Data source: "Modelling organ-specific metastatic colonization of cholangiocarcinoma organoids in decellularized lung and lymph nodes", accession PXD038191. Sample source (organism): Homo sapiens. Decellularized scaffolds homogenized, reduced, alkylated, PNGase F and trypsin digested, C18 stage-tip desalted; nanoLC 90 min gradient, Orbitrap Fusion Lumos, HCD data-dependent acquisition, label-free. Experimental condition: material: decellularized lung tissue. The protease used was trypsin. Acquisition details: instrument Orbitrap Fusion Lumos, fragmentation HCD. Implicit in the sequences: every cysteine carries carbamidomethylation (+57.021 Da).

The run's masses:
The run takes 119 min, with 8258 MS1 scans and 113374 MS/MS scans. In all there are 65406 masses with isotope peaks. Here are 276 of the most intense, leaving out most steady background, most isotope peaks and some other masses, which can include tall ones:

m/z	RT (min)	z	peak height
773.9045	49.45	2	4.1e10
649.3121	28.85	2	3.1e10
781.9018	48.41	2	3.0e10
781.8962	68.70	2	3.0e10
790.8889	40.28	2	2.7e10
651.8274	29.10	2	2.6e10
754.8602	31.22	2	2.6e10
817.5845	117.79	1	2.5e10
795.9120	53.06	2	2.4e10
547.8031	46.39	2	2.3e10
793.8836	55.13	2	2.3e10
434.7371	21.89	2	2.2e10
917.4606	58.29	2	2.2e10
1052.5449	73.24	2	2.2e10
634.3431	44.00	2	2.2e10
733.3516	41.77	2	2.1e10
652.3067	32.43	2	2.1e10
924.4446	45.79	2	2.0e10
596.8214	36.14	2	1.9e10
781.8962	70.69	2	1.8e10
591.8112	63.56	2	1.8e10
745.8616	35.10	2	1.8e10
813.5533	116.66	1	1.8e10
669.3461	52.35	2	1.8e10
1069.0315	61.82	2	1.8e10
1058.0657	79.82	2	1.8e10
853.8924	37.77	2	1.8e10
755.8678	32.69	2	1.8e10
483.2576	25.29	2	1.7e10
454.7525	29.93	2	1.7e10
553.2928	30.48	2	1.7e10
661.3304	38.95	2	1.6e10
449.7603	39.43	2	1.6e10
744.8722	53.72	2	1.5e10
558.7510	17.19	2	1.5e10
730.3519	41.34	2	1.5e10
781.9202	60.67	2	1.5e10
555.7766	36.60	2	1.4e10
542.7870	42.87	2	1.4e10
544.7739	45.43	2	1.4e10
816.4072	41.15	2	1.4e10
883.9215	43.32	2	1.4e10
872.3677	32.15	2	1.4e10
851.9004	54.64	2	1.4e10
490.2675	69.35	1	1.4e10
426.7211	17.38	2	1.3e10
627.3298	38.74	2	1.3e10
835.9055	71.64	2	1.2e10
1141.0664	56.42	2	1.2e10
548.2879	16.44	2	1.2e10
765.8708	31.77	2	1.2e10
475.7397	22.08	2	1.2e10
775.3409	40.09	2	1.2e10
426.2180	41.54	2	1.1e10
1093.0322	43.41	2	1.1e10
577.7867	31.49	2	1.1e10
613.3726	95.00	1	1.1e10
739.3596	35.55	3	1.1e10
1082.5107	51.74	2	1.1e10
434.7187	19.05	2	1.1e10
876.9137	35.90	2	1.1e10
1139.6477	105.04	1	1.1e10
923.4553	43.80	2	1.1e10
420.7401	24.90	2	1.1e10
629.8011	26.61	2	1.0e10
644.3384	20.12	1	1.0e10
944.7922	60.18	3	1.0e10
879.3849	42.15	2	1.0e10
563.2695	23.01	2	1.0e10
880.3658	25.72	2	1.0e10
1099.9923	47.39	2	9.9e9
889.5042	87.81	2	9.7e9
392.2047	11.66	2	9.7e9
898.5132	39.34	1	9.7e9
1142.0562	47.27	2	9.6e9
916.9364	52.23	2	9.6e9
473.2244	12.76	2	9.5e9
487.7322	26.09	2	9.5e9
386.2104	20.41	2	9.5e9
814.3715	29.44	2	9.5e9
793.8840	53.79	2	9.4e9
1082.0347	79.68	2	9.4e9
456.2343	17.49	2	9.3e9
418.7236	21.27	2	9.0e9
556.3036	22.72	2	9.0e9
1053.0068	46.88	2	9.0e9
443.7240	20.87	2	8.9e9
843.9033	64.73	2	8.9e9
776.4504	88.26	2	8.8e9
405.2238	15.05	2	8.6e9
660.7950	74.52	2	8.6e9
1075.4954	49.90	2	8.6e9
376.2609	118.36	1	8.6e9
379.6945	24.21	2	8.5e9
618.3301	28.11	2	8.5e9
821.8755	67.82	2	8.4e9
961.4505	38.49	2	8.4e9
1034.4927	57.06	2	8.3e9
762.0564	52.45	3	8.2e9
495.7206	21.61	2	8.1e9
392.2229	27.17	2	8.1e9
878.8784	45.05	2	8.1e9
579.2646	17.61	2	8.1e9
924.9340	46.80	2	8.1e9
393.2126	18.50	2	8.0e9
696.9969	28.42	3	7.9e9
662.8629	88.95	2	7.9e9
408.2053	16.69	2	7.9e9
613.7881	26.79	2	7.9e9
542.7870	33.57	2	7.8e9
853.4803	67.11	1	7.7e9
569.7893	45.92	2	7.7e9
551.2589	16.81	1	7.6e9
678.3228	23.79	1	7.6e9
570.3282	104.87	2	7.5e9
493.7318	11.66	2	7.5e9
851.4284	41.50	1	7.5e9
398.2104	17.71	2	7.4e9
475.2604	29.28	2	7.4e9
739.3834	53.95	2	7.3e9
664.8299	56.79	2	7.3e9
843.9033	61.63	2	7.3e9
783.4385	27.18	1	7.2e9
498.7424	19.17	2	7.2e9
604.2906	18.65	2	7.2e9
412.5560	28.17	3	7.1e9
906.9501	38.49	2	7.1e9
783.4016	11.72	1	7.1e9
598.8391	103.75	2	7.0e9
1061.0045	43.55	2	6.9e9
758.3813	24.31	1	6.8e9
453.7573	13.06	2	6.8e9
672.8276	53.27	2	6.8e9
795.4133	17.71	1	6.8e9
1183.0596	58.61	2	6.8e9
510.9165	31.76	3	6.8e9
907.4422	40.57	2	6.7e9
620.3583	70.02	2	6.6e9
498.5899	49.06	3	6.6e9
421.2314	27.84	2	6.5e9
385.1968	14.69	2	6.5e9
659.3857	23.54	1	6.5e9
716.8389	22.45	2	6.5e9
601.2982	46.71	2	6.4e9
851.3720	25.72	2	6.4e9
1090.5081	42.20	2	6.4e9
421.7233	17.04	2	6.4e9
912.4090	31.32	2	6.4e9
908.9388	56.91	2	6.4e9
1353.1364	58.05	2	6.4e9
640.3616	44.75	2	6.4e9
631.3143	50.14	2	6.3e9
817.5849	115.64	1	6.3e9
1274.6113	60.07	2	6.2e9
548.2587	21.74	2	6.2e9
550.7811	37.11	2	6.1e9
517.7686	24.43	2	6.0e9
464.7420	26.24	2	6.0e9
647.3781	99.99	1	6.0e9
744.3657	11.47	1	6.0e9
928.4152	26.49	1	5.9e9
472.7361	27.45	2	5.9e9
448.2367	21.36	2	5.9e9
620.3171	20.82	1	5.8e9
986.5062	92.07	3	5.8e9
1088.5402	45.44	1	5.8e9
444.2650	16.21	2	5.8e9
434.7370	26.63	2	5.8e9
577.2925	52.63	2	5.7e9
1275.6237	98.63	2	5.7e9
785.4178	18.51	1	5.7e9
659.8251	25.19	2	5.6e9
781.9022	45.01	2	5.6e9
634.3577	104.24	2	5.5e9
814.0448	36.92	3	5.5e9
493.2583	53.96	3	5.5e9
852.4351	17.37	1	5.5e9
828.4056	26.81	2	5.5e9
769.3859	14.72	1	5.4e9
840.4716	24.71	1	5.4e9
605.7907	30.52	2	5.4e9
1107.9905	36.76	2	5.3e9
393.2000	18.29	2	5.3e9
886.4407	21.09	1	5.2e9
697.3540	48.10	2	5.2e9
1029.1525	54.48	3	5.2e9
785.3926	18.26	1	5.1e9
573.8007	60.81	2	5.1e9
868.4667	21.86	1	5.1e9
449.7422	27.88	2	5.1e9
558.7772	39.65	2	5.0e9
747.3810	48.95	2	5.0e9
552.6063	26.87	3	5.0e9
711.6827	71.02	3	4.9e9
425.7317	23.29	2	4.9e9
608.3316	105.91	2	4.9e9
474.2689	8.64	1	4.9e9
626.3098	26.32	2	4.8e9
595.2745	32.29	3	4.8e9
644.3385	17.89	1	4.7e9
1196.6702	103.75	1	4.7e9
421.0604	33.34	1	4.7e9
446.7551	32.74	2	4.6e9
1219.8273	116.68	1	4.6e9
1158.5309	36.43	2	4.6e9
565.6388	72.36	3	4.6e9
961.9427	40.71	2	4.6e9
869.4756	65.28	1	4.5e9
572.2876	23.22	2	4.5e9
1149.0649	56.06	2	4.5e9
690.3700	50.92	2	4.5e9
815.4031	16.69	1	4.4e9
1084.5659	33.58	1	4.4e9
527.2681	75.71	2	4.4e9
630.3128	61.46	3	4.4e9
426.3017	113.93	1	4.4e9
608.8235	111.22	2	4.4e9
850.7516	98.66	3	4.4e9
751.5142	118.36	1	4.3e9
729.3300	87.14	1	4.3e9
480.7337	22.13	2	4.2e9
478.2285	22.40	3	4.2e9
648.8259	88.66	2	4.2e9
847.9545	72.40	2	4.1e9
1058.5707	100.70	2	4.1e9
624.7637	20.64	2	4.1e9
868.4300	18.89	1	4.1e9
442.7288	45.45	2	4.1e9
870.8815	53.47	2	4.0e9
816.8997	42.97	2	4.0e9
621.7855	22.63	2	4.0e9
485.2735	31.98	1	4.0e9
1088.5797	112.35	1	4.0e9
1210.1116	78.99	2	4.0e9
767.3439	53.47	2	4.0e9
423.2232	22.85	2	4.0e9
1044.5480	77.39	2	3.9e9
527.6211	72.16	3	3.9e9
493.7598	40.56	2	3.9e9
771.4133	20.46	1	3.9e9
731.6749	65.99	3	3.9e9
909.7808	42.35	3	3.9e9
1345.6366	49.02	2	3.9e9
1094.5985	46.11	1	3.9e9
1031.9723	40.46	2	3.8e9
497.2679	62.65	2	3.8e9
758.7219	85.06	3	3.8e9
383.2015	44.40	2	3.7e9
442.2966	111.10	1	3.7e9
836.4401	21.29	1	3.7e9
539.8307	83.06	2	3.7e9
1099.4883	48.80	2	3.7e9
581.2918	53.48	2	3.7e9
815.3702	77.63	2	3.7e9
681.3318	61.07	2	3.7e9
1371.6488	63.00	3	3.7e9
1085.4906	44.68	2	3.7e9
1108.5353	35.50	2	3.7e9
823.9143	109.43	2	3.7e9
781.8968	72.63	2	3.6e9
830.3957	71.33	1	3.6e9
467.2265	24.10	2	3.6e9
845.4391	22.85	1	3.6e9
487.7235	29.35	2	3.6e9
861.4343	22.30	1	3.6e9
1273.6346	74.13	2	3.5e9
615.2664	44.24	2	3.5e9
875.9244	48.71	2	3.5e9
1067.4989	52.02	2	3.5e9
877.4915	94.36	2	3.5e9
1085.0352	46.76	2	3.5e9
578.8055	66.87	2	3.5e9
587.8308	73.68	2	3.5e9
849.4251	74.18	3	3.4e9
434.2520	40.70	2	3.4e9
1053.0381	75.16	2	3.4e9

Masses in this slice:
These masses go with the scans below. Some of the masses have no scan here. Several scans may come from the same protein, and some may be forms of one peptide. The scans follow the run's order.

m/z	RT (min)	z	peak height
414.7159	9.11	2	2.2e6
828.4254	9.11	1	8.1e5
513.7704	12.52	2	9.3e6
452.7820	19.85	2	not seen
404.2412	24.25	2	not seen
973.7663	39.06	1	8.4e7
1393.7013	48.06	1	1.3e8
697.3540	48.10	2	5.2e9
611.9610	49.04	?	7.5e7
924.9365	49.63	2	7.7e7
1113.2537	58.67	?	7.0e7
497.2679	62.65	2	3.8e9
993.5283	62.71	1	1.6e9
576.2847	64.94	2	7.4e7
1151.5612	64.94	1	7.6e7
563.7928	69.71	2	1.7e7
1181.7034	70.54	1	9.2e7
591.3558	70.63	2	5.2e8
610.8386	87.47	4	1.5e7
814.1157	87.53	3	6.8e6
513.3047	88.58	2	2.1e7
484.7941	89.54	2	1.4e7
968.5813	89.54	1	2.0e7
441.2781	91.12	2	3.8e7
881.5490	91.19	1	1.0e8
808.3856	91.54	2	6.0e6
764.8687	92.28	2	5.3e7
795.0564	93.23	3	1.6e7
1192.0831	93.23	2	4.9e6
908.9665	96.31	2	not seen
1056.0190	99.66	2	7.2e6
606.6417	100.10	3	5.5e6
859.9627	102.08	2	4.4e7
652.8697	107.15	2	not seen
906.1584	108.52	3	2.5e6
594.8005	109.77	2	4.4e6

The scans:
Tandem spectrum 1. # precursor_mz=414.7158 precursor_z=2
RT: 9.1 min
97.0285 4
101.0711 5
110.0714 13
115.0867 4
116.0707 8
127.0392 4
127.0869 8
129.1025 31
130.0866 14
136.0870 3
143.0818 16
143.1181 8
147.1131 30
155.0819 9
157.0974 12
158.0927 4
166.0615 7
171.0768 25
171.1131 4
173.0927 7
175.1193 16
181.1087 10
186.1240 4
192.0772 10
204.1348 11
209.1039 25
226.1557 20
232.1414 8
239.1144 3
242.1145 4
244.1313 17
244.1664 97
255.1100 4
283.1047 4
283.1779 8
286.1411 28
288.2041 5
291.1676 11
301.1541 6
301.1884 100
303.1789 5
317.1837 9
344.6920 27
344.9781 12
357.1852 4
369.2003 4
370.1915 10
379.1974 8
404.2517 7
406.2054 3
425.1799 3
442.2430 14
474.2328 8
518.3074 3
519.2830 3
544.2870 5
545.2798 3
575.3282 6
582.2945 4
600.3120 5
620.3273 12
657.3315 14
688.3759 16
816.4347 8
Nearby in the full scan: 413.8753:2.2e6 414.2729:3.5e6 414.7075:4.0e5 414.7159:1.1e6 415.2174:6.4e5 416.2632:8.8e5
Possible peptides:
- AHTDLSGK [firm]
What each peak is:
147.11: y1
204.13: y2
291.17: y3
404.25: y4
519.28: y5
620.33: y6
379.20: y7 2+
209.10: b2
425.18: b4
129.10: y1-H2O
130.09: y1-NH3
186.12: y2-H2O
370.19: y7-H2O 2+
181.11: a2
406.21: precursor-NH3 2+
110.07: imm(H)

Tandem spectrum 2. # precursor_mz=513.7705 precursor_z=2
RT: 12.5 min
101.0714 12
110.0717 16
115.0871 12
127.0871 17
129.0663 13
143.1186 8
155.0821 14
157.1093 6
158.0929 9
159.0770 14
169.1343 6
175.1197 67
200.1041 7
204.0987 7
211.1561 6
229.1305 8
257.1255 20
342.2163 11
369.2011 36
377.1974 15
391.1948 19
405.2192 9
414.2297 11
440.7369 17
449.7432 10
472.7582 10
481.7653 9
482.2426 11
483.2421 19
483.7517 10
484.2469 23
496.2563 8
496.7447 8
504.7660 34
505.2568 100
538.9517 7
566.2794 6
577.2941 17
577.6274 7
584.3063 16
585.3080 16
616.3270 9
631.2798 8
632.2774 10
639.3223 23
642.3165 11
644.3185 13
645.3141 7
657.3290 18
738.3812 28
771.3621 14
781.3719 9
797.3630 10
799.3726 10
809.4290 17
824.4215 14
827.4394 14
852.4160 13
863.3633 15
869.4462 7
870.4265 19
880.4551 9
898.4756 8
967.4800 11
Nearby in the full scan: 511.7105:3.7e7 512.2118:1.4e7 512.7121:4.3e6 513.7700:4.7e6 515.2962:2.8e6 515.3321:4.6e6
Possible peptides:
- RVECVHAR [firm]
What each peak is:
175.12: y1
642.32: y5
771.36: y6
870.43: y7
644.32: b5
781.37: b6
391.19: b6 2+
852.42: b7
157.11: y1-H2O
158.09: y1-NH3
229.13: y2-NH3
616.33: a5
824.42: a7
504.77: precursor-H2O 2+
505.26: precursor-NH3 2+
110.07: imm(H)

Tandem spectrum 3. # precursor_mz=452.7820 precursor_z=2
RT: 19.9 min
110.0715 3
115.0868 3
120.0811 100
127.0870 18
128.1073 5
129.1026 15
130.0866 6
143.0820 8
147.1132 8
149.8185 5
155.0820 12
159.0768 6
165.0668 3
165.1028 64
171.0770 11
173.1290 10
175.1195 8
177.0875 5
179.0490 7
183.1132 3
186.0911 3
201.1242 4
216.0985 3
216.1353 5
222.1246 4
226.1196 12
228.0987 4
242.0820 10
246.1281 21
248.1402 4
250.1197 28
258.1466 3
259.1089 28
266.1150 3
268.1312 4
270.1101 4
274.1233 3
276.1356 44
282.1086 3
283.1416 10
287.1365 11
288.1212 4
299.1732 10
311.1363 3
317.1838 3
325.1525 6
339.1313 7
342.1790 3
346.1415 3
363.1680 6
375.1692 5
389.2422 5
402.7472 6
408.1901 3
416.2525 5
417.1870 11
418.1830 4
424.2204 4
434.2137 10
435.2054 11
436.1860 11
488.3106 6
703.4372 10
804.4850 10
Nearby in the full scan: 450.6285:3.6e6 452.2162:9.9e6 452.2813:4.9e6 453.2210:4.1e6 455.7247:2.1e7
Possible peptides:
- VTSKVIEK picked at isotope +1 [fair]
What each peak is:
147.11: y1
389.24: y3
488.31: y4
703.44: y6
804.49: y7
402.75: y7 2+
201.12: b2
416.25: b4
129.10: y1-H2O
130.09: y1-NH3
258.15: y2-H2O
183.11: b2-H2O
173.13: a2

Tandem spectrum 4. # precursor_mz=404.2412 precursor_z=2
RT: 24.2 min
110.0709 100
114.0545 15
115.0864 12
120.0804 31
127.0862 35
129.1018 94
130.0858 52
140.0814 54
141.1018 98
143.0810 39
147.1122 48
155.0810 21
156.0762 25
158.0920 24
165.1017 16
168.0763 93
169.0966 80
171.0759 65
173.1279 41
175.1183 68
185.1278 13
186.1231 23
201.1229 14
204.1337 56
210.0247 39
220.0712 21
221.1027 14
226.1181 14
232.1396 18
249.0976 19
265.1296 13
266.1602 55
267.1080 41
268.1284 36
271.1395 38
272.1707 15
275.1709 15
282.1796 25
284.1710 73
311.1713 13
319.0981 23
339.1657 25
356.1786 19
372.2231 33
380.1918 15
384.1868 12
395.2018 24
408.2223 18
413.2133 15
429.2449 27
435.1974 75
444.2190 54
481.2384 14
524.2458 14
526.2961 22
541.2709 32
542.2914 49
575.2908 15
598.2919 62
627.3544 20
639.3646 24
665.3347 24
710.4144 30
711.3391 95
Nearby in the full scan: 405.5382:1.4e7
Possible peptides:
- PALLEHK [firm]
What each peak is:
147.11: y1
284.17: y2
413.21: y3
526.30: y4
710.41: y6
169.10: b2
282.18: b3
129.10: y1-H2O
130.09: y1-NH3
266.16: y2-H2O
395.20: y3-H2O
141.10: a2
380.19: LEH internal
110.07: imm(H)

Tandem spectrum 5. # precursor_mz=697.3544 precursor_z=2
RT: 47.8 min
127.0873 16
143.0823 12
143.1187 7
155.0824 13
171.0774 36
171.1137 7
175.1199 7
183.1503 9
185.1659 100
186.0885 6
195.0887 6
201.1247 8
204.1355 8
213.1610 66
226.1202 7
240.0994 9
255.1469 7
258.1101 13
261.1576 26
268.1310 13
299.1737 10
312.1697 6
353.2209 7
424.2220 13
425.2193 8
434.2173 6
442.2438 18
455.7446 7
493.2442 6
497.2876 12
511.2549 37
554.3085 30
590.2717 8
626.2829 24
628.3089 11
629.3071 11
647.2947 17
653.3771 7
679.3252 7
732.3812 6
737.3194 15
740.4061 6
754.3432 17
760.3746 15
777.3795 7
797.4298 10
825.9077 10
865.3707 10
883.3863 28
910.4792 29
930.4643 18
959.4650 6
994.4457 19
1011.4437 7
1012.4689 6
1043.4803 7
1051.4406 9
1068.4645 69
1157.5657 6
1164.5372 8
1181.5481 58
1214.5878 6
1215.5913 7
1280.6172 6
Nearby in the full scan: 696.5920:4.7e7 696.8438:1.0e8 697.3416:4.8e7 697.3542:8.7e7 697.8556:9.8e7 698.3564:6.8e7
Possible peptides:
- IVLGQEQDSYGGK [firm]
What each peak is:
204.14: y2
261.16: y3
424.22: y4
511.25: y5
626.28: y6
754.34: y7
883.39: y8
1011.44: y9
1068.46: y10
1181.55: y11
1280.62: y12
213.16: b2
493.24: y5-H2O
737.32: y7-NH3
865.37: y8-H2O
1051.44: y10-NH3
185.17: a2
143.12: LG-CO internal
171.11: LG internal
186.09: GQ internal
240.10: QE-H2O internal
258.11: QE internal
299.17: LGQ internal

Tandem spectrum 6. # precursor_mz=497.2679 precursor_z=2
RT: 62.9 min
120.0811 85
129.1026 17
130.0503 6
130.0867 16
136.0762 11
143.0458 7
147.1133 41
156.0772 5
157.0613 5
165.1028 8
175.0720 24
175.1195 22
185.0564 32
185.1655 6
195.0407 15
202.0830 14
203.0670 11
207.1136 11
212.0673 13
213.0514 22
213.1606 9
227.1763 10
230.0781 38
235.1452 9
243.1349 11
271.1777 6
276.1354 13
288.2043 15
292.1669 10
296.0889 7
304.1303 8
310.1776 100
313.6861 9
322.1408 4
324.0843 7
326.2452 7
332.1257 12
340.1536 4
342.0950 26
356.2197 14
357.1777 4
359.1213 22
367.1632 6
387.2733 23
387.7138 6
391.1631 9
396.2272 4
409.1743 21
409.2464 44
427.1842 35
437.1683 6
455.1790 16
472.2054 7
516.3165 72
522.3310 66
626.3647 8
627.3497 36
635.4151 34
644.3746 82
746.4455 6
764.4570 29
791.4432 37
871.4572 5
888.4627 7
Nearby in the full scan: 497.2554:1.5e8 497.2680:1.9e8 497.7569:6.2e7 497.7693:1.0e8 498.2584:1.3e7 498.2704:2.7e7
Possible peptides:
- DNELLVYK [firm]
What each peak is:
147.11: y1
310.18: y2
409.25: y3
522.33: y4
635.42: y5
764.46: y6
230.08: b2
359.12: b3
472.21: b4
129.10: y1-H2O
130.09: y1-NH3
292.17: y2-H2O
746.45: y6-H2O
212.07: b2-H2O
213.05: b2-NH3
342.10: b3-NH3
455.18: b4-NH3
202.08: a2
326.25: LLV internal
356.22: ELL internal
357.18: NEL internal
136.08: imm(Y)

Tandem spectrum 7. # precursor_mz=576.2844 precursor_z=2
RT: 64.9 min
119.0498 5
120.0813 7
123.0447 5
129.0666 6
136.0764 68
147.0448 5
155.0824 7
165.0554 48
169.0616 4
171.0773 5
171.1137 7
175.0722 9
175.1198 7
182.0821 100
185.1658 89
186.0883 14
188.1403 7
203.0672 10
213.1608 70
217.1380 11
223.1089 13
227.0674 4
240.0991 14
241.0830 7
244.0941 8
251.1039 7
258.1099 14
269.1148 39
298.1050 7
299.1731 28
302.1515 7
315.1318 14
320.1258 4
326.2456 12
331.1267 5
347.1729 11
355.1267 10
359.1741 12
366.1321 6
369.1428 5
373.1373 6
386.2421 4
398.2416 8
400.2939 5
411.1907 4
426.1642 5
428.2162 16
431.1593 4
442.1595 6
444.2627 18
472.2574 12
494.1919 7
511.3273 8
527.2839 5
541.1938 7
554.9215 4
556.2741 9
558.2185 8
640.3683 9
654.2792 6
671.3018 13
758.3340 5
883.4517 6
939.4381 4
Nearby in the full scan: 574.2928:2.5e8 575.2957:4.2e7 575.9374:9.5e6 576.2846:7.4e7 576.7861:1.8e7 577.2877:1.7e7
Compared with scan 5, the neutral mass is about 242.14 Da lighter. Shared peaks include that scan's b2. Moved by the same mass: that scan's y4 to 182.08 (y1 here), y5 to 269.11 (y2 here).
Possible peptides:
- IVLGQEQDSY [firm]
What each peak is:
182.08: y1
269.11: y2
213.16: b2
326.25: b3
511.33: b5
640.37: b6
883.45: b8
251.10: y2-H2O
366.13: y3-H2O
494.19: y4-H2O
185.17: a2
171.11: LG internal
175.07: DS-CO internal
186.09: GQ internal
203.07: DS internal
240.10: QE-H2O internal
244.09: QD internal
258.11: QE internal
299.17: LGQ internal
315.13: GQE internal
331.13: QDS internal
355.13: EQD-H2O internal
373.14: EQD internal
398.24: VLGQ internal
428.22: LGQE internal
136.08: imm(Y)

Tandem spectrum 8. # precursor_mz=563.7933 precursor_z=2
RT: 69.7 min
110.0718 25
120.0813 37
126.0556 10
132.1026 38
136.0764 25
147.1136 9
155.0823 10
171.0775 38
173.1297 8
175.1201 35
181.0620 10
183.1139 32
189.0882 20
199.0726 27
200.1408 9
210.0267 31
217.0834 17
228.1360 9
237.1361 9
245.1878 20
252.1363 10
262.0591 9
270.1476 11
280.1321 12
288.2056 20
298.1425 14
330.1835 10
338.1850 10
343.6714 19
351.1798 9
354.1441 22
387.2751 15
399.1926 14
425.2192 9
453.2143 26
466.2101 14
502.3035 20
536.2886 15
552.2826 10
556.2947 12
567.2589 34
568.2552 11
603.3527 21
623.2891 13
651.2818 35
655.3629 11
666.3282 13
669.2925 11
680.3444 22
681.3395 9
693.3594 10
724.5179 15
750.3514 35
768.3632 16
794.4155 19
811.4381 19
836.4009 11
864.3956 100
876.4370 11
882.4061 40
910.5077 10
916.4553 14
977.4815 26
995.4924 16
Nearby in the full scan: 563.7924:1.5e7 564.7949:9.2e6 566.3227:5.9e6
Possible peptides:
- ESVTDHVNLI [firm]
What each peak is:
132.10: y1
245.19: y2
811.44: y7
910.51: y8
217.08: b2
669.29: b6
768.36: b7
882.41: b8
995.49: b9
693.36: y6-NH3
794.42: y7-NH3
199.07: b2-H2O
298.14: b3-H2O
399.19: b4-H2O
651.28: b6-H2O
750.35: b7-H2O
864.40: b8-H2O
977.48: b9-H2O
189.09: a2
200.14: NL-CO internal
228.14: NL internal
237.14: HV internal
351.18: HVN internal
354.14: TDH internal
453.21: VTDH internal
466.21: DHVN internal
110.07: imm(H)

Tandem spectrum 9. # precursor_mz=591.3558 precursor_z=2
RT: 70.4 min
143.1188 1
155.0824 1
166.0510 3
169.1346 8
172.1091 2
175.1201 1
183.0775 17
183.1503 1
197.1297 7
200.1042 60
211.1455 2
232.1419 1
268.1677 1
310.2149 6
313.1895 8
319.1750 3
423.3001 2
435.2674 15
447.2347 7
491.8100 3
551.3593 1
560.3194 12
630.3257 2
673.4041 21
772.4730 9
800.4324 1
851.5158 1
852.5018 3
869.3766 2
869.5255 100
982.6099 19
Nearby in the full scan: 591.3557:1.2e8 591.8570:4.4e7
Possible peptides:
- AQLPVLLQSGR [firm]
What each peak is:
175.12: y1
232.14: y2
319.18: y3
447.23: y4
560.32: y5
673.40: y6
772.47: y7
869.53: y8
435.27: y8 2+
982.61: y9
491.81: y9 2+
200.10: b2
313.19: b3
851.52: y8-H2O
852.50: y8-NH3
183.08: b2-NH3
172.11: a2
169.13: PV-CO internal
183.15: LP-CO internal
197.13: PV internal
211.15: LP internal
310.21: LPV internal
423.30: LPVL internal
551.36: PVLLQ internal

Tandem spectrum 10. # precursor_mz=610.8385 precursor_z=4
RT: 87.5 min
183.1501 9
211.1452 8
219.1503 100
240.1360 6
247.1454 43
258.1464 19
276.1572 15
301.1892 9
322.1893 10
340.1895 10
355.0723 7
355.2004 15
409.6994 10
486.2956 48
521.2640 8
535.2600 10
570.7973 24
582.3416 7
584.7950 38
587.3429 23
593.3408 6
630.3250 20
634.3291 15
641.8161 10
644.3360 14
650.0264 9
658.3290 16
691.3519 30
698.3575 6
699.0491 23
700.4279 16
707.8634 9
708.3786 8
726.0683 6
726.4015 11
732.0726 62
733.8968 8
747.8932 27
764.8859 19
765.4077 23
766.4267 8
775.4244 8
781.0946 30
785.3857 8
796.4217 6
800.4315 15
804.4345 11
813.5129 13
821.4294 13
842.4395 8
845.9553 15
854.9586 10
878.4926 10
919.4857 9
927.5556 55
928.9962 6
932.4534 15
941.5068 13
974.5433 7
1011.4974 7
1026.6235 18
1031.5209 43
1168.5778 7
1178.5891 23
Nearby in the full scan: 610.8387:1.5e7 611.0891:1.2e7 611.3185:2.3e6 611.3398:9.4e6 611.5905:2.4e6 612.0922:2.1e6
Possible peptides:
- VFVFPRESVTDHVNLITPLEK [firm]
What each peak is:
276.16: y2
486.30: y4
587.34: y5
700.43: y6
813.51: y7
927.56: y8
1026.62: y9
582.34: y10 2+
974.54: y17 2+
650.03: y17 3+
699.05: y18 3+
732.07: y19 3+
781.09: y20 3+
247.15: b2
707.86: b12 2+
258.15: y2-H2O
630.33: b11-H2O 2+
219.15: a2
183.15: PL-CO internal
211.15: PL internal
340.19: PLE internal

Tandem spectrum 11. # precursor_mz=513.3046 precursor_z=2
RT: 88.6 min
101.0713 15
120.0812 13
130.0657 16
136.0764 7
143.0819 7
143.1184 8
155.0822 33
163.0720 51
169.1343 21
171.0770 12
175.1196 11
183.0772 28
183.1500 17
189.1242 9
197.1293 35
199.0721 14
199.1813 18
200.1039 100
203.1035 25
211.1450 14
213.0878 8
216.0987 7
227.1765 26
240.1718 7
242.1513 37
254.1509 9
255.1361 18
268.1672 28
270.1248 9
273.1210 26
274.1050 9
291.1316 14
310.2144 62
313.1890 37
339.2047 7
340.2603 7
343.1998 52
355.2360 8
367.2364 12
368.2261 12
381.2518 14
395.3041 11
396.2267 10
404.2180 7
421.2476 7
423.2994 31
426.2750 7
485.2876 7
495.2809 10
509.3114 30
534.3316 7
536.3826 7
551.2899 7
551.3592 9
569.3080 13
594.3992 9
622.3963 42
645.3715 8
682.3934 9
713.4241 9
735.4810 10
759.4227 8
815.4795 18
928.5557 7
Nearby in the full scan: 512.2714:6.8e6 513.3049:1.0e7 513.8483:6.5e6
Against scan 9, this peptide measures about 156.10 Da lighter. Shared peaks include scan 9's b2 and b3. Shifted by that mass: that scan's y3 to 163.07 (y2 here), y4 to 291.13 (y3 here), y5 to 404.22 (y4 here), y8 to 713.42 (y7 here).
Possible peptides:
- AQLPVLLQSG [firm]
What each peak is:
163.07: y2
291.13: y3
404.22: y4
713.42: y7
200.10: b2
313.19: b3
509.31: b5
622.40: b6
735.48: b7
273.12: y3-H2O
274.11: y3-NH3
183.08: b2-NH3
594.40: a6
310.21: LPV internal
339.20: QLP internal
355.24: LLQ internal
423.30: LPVL internal
551.36: PVLLQ internal
101.07: imm(Q)

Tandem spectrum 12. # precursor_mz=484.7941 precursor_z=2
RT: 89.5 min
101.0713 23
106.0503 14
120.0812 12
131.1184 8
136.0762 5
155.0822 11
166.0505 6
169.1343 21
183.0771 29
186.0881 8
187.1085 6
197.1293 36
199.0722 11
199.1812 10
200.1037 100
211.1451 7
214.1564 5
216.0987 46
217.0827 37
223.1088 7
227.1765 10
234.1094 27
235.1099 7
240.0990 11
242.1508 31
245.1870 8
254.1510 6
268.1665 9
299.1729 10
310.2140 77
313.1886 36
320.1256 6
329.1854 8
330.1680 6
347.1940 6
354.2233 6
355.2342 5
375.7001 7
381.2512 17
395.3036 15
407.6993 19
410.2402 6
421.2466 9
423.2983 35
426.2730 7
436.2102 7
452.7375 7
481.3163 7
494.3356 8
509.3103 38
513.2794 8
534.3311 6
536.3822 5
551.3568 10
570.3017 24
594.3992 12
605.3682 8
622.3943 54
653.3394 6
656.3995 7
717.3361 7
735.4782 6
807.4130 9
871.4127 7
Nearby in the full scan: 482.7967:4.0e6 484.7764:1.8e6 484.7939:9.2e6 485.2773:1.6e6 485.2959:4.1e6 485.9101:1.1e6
Against scan 11, this peptide measures about 57.02 Da lighter. Recurring here: scan 11's b2, b3, b5, b6 and b7. Shifted by that mass: that scan's y2 to 106.05 (y1 here), y3 to 234.11 (y2 here), y4 to 347.19 (y3 here), y7 to 656.40 (y6 here).
Possible peptides:
- AQLPVLLQS [firm]
What each peak is:
106.05: y1
234.11: y2
347.19: y3
656.40: y6
200.10: b2
313.19: b3
410.24: b4
509.31: b5
622.39: b6
735.48: b7
216.10: y2-H2O
217.08: y2-NH3
329.19: y3-H2O
330.17: y3-NH3
183.08: b2-NH3
605.37: b6-NH3
481.32: a5
594.40: a6
169.13: PV-CO internal
197.13: PV internal
199.18: LL-CO internal
211.15: LP internal
214.16: QL-CO internal
227.18: LL internal
242.15: QL internal
310.21: LPV internal
355.23: LLQ internal
423.30: LPVL internal
551.36: PVLLQ internal
101.07: imm(Q)
235.11: y2 isotope

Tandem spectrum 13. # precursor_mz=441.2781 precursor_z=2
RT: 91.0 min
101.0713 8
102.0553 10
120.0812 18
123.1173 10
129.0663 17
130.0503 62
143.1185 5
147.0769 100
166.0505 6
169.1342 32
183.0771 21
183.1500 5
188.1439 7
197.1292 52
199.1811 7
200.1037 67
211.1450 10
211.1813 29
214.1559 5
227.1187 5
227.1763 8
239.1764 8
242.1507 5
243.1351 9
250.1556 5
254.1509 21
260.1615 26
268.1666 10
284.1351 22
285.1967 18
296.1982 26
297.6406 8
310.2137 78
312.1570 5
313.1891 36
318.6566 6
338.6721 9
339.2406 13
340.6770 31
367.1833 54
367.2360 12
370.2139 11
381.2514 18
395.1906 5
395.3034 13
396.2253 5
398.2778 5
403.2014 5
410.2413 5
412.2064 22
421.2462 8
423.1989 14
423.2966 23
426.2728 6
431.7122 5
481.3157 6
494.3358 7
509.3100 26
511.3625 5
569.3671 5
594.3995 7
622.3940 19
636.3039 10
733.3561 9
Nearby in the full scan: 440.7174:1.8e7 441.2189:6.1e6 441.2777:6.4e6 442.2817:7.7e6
Relative to scan 12, the neutral mass is about 87.03 Da lighter. Shared peaks include that scan's b2, b3, b4, b5 and b6. Shifted by that mass: scan 12's y2 to 147.08 (y1 here), y3 to 260.16 (y2 here), y6 to 569.37 (y5 here).
Possible peptides:
- AQLPVLLQ [firm]
What each peak is:
147.08: y1
260.16: y2
569.37: y5
200.10: b2
313.19: b3
410.24: b4
509.31: b5
622.39: b6
129.07: y1-H2O
130.05: y1-NH3
242.15: y2-H2O
243.14: y2-NH3
183.08: b2-NH3
285.20: a3
481.32: a5
594.40: a6
310.21: LPV internal
423.30: LPVL internal
101.07: imm(Q)

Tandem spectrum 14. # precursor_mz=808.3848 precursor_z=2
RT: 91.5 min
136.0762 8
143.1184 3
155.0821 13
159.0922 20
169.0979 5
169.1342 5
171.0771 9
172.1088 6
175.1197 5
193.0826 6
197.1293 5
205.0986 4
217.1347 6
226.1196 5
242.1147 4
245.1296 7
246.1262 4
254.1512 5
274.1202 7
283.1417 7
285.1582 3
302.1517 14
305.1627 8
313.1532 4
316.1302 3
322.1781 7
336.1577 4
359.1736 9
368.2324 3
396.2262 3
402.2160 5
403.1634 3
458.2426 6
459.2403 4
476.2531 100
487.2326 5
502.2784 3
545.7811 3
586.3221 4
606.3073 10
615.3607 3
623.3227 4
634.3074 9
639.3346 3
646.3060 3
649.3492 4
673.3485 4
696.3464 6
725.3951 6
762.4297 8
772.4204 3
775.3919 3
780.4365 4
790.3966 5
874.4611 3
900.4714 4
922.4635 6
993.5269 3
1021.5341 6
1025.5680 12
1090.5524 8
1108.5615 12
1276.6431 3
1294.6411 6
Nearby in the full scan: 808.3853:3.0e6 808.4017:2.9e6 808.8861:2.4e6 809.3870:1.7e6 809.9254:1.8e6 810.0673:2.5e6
Possible peptides:
- FPAPVHICVSWESS [firm]
What each peak is:
193.08: y2
245.13: b2
649.35: b6
762.43: b7
922.46: b8
1021.53: b9
1108.56: b10
1294.64: b11
1090.55: b10-H2O
545.78: b10-H2O 2+
1276.64: b11-H2O
217.13: a2
403.16: SWE internal
502.28: PAPVH internal
615.36: PAPVHI internal
159.09: imm(W)

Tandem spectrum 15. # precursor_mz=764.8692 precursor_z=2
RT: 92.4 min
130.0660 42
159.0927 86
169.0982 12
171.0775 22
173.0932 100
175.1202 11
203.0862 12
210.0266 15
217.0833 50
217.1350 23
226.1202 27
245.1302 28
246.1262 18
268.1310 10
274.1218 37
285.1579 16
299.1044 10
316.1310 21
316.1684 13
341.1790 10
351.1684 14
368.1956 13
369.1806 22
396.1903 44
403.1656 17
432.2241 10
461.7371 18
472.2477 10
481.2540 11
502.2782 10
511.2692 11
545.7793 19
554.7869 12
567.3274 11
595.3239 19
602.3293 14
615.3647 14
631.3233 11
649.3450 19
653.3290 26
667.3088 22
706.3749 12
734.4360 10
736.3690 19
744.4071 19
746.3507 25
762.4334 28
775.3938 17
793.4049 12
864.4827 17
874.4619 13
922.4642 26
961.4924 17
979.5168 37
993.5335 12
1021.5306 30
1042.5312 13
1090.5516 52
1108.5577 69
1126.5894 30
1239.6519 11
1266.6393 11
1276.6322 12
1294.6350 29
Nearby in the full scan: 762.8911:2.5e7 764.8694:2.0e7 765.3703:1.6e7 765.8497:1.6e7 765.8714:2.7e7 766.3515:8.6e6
Relative to scan 14, the neutral mass is about 87.03 Da lighter. Recurring here: scan 14's b2, b6, b7, b8, b9, b10 and b11.
Possible peptides:
- FPAPVHICVSWES [firm]
What each peak is:
245.13: b2
316.17: b3
649.35: b6
762.43: b7
922.46: b8
461.74: b8 2+
1021.53: b9
511.27: b9 2+
1108.56: b10
554.79: b10 2+
1294.64: b11
217.08: y2-H2O
403.17: y3-H2O
1090.55: b10-H2O
545.78: b10-H2O 2+
1276.63: b11-H2O
217.14: a2
734.44: a7
993.53: a9
502.28: PAPVH internal
615.36: PAPVHI internal
706.37: PVHICV internal
159.09: imm(W)

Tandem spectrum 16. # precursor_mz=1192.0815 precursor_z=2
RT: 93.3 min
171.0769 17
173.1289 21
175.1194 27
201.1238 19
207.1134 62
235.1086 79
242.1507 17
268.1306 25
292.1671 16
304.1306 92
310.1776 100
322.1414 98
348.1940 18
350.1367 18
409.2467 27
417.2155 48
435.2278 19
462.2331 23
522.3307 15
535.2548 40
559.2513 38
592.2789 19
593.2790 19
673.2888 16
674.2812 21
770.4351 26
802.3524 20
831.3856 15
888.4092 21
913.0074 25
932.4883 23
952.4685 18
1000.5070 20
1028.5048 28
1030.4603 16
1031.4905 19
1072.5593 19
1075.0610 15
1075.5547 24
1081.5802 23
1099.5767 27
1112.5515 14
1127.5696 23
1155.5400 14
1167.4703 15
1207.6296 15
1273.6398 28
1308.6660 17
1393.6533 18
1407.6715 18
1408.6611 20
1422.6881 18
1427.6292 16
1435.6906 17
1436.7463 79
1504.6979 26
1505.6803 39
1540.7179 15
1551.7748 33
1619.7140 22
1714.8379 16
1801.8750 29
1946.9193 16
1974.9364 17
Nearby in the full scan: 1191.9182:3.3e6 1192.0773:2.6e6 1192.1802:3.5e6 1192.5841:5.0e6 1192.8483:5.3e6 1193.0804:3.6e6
Against scan 6, the neutral mass is about 1389.63 Da heavier. Shared peaks include scan 6's y2, y3 and y4. Moved by the same mass: scan 6's b2 to 1619.71 (b14 here).
Possible peptides:
- AYSLFSYN[+0.9840]TQGRDN[+0.9840]ELLVYK [firm]
What each peak is:
310.18: y2
409.25: y3
522.33: y4
1207.63: y10
1436.75: y12
1551.77: y13
1714.84: y14
1801.88: y15
235.11: b2
322.14: b3
435.23: b4
1504.70: b13
1619.71: b14
1974.94: b17
292.17: y2-H2O
304.13: b3-H2O
417.22: b4-H2O
1030.46: b9-H2O
1028.50: b18-H2O 2+
207.11: a2
1946.92: a17
173.13: SL-CO internal
201.12: SL internal
348.19: SLF internal

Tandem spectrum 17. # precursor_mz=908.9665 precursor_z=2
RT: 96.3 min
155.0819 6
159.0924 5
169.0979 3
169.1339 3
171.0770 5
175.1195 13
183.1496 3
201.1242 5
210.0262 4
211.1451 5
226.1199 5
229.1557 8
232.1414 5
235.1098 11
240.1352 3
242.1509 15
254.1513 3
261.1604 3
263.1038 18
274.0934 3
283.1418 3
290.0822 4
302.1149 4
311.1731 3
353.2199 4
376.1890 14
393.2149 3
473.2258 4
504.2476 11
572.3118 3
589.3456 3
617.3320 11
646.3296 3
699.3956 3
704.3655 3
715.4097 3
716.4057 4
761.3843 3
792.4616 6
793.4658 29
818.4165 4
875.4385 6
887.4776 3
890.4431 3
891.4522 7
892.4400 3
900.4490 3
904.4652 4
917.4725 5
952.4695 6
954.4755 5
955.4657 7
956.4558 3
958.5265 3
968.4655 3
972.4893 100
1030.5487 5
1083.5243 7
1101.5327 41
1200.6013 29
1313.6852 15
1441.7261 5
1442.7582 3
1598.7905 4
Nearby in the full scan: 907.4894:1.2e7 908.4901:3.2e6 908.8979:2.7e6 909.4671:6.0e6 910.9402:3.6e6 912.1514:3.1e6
Possible peptides:
- DFLQLVEPGGGGSANSLR [firm]
What each peak is:
175.12: y1
704.37: y7
818.42: y9
875.44: y10
972.49: y11
1101.53: y12
1200.60: y13
1313.69: y14
263.10: b2
376.19: b3
504.25: b4
617.33: b5
716.41: b6
954.48: y11-H2O
955.47: y11-NH3
1083.52: y12-H2O
235.11: a2
900.45: precursor-NH3 2+
155.08: PG internal
201.12: SL internal
242.15: LQ internal
261.16: FL internal

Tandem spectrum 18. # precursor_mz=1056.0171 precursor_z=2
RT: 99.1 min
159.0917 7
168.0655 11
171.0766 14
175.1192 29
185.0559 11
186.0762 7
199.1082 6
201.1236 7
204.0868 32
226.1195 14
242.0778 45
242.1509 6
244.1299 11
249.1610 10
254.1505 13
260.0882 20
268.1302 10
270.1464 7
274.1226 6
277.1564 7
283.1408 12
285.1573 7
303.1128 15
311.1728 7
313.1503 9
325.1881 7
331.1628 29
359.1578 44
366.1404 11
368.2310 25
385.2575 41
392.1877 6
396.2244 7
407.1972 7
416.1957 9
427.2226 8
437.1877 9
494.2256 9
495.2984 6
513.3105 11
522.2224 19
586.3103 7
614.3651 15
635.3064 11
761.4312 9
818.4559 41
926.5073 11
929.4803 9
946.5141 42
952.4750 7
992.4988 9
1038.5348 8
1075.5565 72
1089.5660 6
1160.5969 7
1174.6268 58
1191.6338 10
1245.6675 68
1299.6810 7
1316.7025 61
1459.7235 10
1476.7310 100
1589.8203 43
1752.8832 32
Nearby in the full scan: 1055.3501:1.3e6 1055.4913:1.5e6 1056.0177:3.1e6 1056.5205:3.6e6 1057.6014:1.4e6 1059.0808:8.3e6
Possible peptides:
- DSGVYLCAAVEQGFTQPLR [firm]
What each peak is:
175.12: y1
385.26: y3
614.37: y5
761.43: y6
818.46: y7
946.51: y8
1075.56: y9
1174.63: y10
1245.67: y11
1316.70: y12
1476.73: y13
1589.82: y14
1752.88: y15
260.09: b3
359.16: b4
522.22: b5
635.31: b6
368.23: y3-NH3
929.48: y8-NH3
1299.68: y12-NH3
185.06: b2-H2O
242.08: b3-H2O
331.16: a4
494.23: a5
226.12: QP internal
242.15: AAV internal
244.13: SGV internal
249.16: YL-CO internal
274.12: LC internal
277.16: YL internal
303.11: CAA internal
407.20: SGVY internal
416.20: LCAA internal
437.19: YLC internal

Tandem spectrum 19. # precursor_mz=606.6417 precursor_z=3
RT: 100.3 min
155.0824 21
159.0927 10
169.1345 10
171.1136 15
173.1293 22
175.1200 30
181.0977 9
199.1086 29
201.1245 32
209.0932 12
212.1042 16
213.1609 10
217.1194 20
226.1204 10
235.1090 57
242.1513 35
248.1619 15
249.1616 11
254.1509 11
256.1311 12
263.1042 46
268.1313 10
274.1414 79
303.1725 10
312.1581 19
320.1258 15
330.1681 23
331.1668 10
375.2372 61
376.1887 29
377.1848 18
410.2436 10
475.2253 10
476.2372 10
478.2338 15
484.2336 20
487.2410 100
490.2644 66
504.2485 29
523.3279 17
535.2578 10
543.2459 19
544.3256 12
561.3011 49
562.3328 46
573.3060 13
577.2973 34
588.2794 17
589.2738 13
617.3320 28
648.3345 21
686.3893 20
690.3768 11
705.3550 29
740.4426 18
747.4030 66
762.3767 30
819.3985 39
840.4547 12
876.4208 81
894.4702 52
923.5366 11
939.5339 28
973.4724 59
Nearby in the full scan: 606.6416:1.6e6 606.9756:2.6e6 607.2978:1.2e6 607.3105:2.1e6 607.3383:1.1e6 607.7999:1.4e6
Relative to scan 17, this peptide measures about 0.98 Da heavier. The peaks in common include that scan's b2, b3, b4, b5 and y1. Shifted by that mass: scan 17's y7 to 705.36, y9 to 819.40, y10 to 876.42, y11 to 973.47.
Possible peptides:
- DFLQLVEPGGGGSAN[+0.9840]SLR [firm]
What each peak is:
175.12: y1
375.24: y3
490.26: y4
561.30: y5
648.33: y6
705.36: y7
762.38: y8
819.40: y9
876.42: y10
973.47: y11
487.24: y11 2+
263.10: b2
376.19: b3
504.25: b4
617.33: b5
478.23: y11-H2O 2+
543.25: y12-NH3 2+
235.11: a2
155.08: PG internal
173.13: SL-CO internal
201.12: SL internal
212.10: PGG internal
213.16: LV internal
242.15: LQ internal

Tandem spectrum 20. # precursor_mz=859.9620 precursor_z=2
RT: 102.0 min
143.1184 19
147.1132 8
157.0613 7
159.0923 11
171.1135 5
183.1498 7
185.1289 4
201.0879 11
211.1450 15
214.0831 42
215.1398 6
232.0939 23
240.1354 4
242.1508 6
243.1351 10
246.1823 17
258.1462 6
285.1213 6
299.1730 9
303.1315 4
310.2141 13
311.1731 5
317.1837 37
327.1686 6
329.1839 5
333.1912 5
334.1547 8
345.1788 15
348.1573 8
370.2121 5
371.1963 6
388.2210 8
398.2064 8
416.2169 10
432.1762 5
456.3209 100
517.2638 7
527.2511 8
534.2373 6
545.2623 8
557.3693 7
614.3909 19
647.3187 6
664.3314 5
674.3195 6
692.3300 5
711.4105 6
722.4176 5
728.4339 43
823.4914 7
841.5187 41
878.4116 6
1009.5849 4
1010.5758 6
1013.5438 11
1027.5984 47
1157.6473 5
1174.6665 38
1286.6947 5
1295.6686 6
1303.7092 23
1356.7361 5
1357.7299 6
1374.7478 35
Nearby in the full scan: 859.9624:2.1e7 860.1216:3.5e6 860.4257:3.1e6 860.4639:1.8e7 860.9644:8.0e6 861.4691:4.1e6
Possible peptides:
- SSGIAEFWINGTPLVK [firm]
What each peak is:
147.11: y1
246.18: y2
456.32: y4
557.37: y5
614.39: y6
728.43: y7
841.52: y8
1027.60: y9
1174.67: y10
1303.71: y11
1374.75: y12
232.09: b3
345.18: b4
416.22: b5
545.26: b6
692.33: b7
878.41: b8
711.41: y7-NH3
1009.58: y9-H2O
1010.58: y9-NH3
1157.65: y10-NH3
1286.69: y11-NH3
1356.74: y12-H2O
1357.73: y12-NH3
157.06: b2-H2O
214.08: b3-H2O
327.17: b4-H2O
398.21: b5-H2O
527.25: b6-H2O
674.32: b7-H2O
317.18: a4
388.22: a5
517.26: a6
664.33: a7
143.12: GI-CO internal
171.11: GI internal
183.15: PL-CO internal
185.13: IA internal
201.09: AE internal
211.15: PL internal
240.14: SGI-H2O internal
242.15: GIA internal
258.15: SGI internal
310.21: PLV internal
329.18: SGIA internal
334.15: FW internal
348.16: AEF internal
371.20: GIAE internal
534.24: AEFW internal
159.09: imm(W)

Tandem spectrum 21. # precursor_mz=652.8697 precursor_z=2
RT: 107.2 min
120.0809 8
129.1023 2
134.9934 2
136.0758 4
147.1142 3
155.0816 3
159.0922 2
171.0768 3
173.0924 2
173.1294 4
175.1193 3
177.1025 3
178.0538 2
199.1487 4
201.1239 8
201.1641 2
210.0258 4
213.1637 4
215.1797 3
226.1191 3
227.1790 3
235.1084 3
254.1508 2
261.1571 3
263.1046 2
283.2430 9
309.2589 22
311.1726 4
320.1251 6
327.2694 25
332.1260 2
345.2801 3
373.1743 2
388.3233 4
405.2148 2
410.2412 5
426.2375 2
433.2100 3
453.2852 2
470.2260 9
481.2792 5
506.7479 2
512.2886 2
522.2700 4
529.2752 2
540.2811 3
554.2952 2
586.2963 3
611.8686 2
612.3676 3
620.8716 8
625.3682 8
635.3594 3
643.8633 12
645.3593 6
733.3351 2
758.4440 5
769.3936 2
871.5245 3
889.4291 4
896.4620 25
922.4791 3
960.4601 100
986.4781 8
Possible peptides:
- GFDILLGLDVNK picked at isotope +1 [fair]
What each peak is:
147.11: y1
261.16: y2
645.36: y6
758.44: y7
871.52: y8
320.13: b3
433.21: b4
129.10: y1-H2O
177.10: a2
405.21: a4
120.08: imm(F)

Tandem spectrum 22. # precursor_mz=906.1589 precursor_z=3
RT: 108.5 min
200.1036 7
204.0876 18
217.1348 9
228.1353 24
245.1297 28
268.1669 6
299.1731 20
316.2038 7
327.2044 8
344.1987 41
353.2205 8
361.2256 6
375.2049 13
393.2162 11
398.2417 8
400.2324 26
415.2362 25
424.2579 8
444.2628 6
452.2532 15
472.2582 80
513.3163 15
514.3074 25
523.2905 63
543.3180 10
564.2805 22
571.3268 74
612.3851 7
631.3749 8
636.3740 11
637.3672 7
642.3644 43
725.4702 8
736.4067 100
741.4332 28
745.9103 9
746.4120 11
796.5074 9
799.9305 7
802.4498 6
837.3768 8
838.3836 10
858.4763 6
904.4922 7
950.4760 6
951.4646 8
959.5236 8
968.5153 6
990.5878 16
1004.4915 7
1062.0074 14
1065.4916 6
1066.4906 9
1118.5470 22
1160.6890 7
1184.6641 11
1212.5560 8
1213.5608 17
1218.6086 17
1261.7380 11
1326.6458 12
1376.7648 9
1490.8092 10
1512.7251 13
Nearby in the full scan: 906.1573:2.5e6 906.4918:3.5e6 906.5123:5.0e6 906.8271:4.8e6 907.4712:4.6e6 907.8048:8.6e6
Possible peptides: no reliable match

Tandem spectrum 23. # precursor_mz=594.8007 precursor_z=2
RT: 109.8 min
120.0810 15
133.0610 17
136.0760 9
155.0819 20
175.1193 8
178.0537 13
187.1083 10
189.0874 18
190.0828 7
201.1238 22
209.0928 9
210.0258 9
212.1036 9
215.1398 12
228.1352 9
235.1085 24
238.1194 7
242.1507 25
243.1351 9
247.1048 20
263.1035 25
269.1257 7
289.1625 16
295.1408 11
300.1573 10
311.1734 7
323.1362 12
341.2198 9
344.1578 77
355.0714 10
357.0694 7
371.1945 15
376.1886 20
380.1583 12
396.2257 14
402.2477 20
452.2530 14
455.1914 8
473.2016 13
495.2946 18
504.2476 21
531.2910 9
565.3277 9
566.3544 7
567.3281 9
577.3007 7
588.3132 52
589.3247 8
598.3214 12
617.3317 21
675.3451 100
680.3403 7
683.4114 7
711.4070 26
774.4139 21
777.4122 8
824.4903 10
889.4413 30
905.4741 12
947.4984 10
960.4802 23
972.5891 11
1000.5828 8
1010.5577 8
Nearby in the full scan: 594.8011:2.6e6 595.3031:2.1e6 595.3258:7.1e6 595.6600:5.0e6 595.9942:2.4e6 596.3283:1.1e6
Relative to scan 17, the neutral mass is about 628.33 Da lighter. The peaks in common include scan 17's b2, b3, b4 and b5. Moved by the same mass: scan 17's y9 to 190.08 (y3 here), y10 to 247.10 (y4 here), y11 to 344.16 (y5 here), y12 to 473.20 (y6 here).
Possible peptides:
- DFLQLVEPGGGG [firm]
What each peak is:
133.06: y2
190.08: y3
247.10: y4
344.16: y5
473.20: y6
263.10: b2
376.19: b3
504.25: b4
617.33: b5
455.19: y6-H2O
235.11: a2
212.10: PGG internal
269.13: PGGG internal
341.22: QLV internal
120.08: imm(F)

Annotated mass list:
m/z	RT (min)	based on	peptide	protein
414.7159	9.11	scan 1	AHTDLSGK	APCS
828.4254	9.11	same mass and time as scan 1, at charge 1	AHTDLSGK	APCS
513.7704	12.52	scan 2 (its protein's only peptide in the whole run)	RVECVHAR	ADAMTSL1 (rests on one peptide)
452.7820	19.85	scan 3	VTSKVIEK picked at isotope +1 (uncertain)	APCS, if the peptide is right
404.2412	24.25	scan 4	PALLEHK	SEMA3B
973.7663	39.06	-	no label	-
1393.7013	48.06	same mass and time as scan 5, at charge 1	IVLGQEQDSYGGK	APCS
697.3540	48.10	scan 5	IVLGQEQDSYGGK	APCS
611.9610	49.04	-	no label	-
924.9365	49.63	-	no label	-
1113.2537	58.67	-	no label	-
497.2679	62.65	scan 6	DNELLVYK	APCS
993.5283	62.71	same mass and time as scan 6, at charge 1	DNELLVYK	APCS
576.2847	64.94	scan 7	IVLGQEQDSY	APCS
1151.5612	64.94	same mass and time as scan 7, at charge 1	IVLGQEQDSY	APCS
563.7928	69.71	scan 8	ESVTDHVNLI	APCS
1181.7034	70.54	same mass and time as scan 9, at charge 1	AQLPVLLQSGR	COL21A1
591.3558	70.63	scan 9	AQLPVLLQSGR	COL21A1
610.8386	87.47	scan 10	VFVFPRESVTDHVNLITPLEK	APCS
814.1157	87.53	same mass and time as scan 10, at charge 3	VFVFPRESVTDHVNLITPLEK	APCS
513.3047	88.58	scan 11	AQLPVLLQSG	COL21A1
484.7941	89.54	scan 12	AQLPVLLQS	COL21A1
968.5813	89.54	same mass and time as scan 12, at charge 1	AQLPVLLQS	COL21A1
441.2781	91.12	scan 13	AQLPVLLQ	COL21A1
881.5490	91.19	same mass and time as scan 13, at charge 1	AQLPVLLQ	COL21A1
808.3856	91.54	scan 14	FPAPVHICVSWESS	APCS
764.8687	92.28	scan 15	FPAPVHICVSWES	APCS
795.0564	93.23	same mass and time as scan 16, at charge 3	AYSLFSYN[+0.9840]TQGRDN[+0.9840]ELLVYK	APCS
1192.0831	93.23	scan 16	AYSLFSYN[+0.9840]TQGRDN[+0.9840]ELLVYK	APCS
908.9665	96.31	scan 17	DFLQLVEPGGGGSANSLR	SEMA3B
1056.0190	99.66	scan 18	DSGVYLCAAVEQGFTQPLR	SEMA3B
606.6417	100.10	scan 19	DFLQLVEPGGGGSAN[+0.9840]SLR	SEMA3B
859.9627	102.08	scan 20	SSGIAEFWINGTPLVK	APCS
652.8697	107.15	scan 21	GFDILLGLDVNK picked at isotope +1 (uncertain)	COL21A1, if the peptide is right
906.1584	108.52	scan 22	no label	-
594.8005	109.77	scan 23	DFLQLVEPGGGG	SEMA3B

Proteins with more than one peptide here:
- Scans 1, 5, 6, 7, 8, 10, 14, 15, 16 and 20: 10 peptides of Serum amyloid P-component (APCS, P02743). These scans cover residues 19-47, 65-84, 107-135 and 150-162 of its 223 residues. Scan 3 may belong here too.
- Scans 4, 17, 18, 19 and 23: 4 peptides of Semaphorin-3B (SEMA3B, Q13214). These scans cover residues 573-579, 638-656 and 691-708 of its 749 residues.
- Scans 9, 11, 12 and 13: 4 peptides of Collagen alpha-1(XXI) chain (COL21A1, Q96P44). These scans cover residues 803-813 of its 957 residues. Scan 21 may belong here too.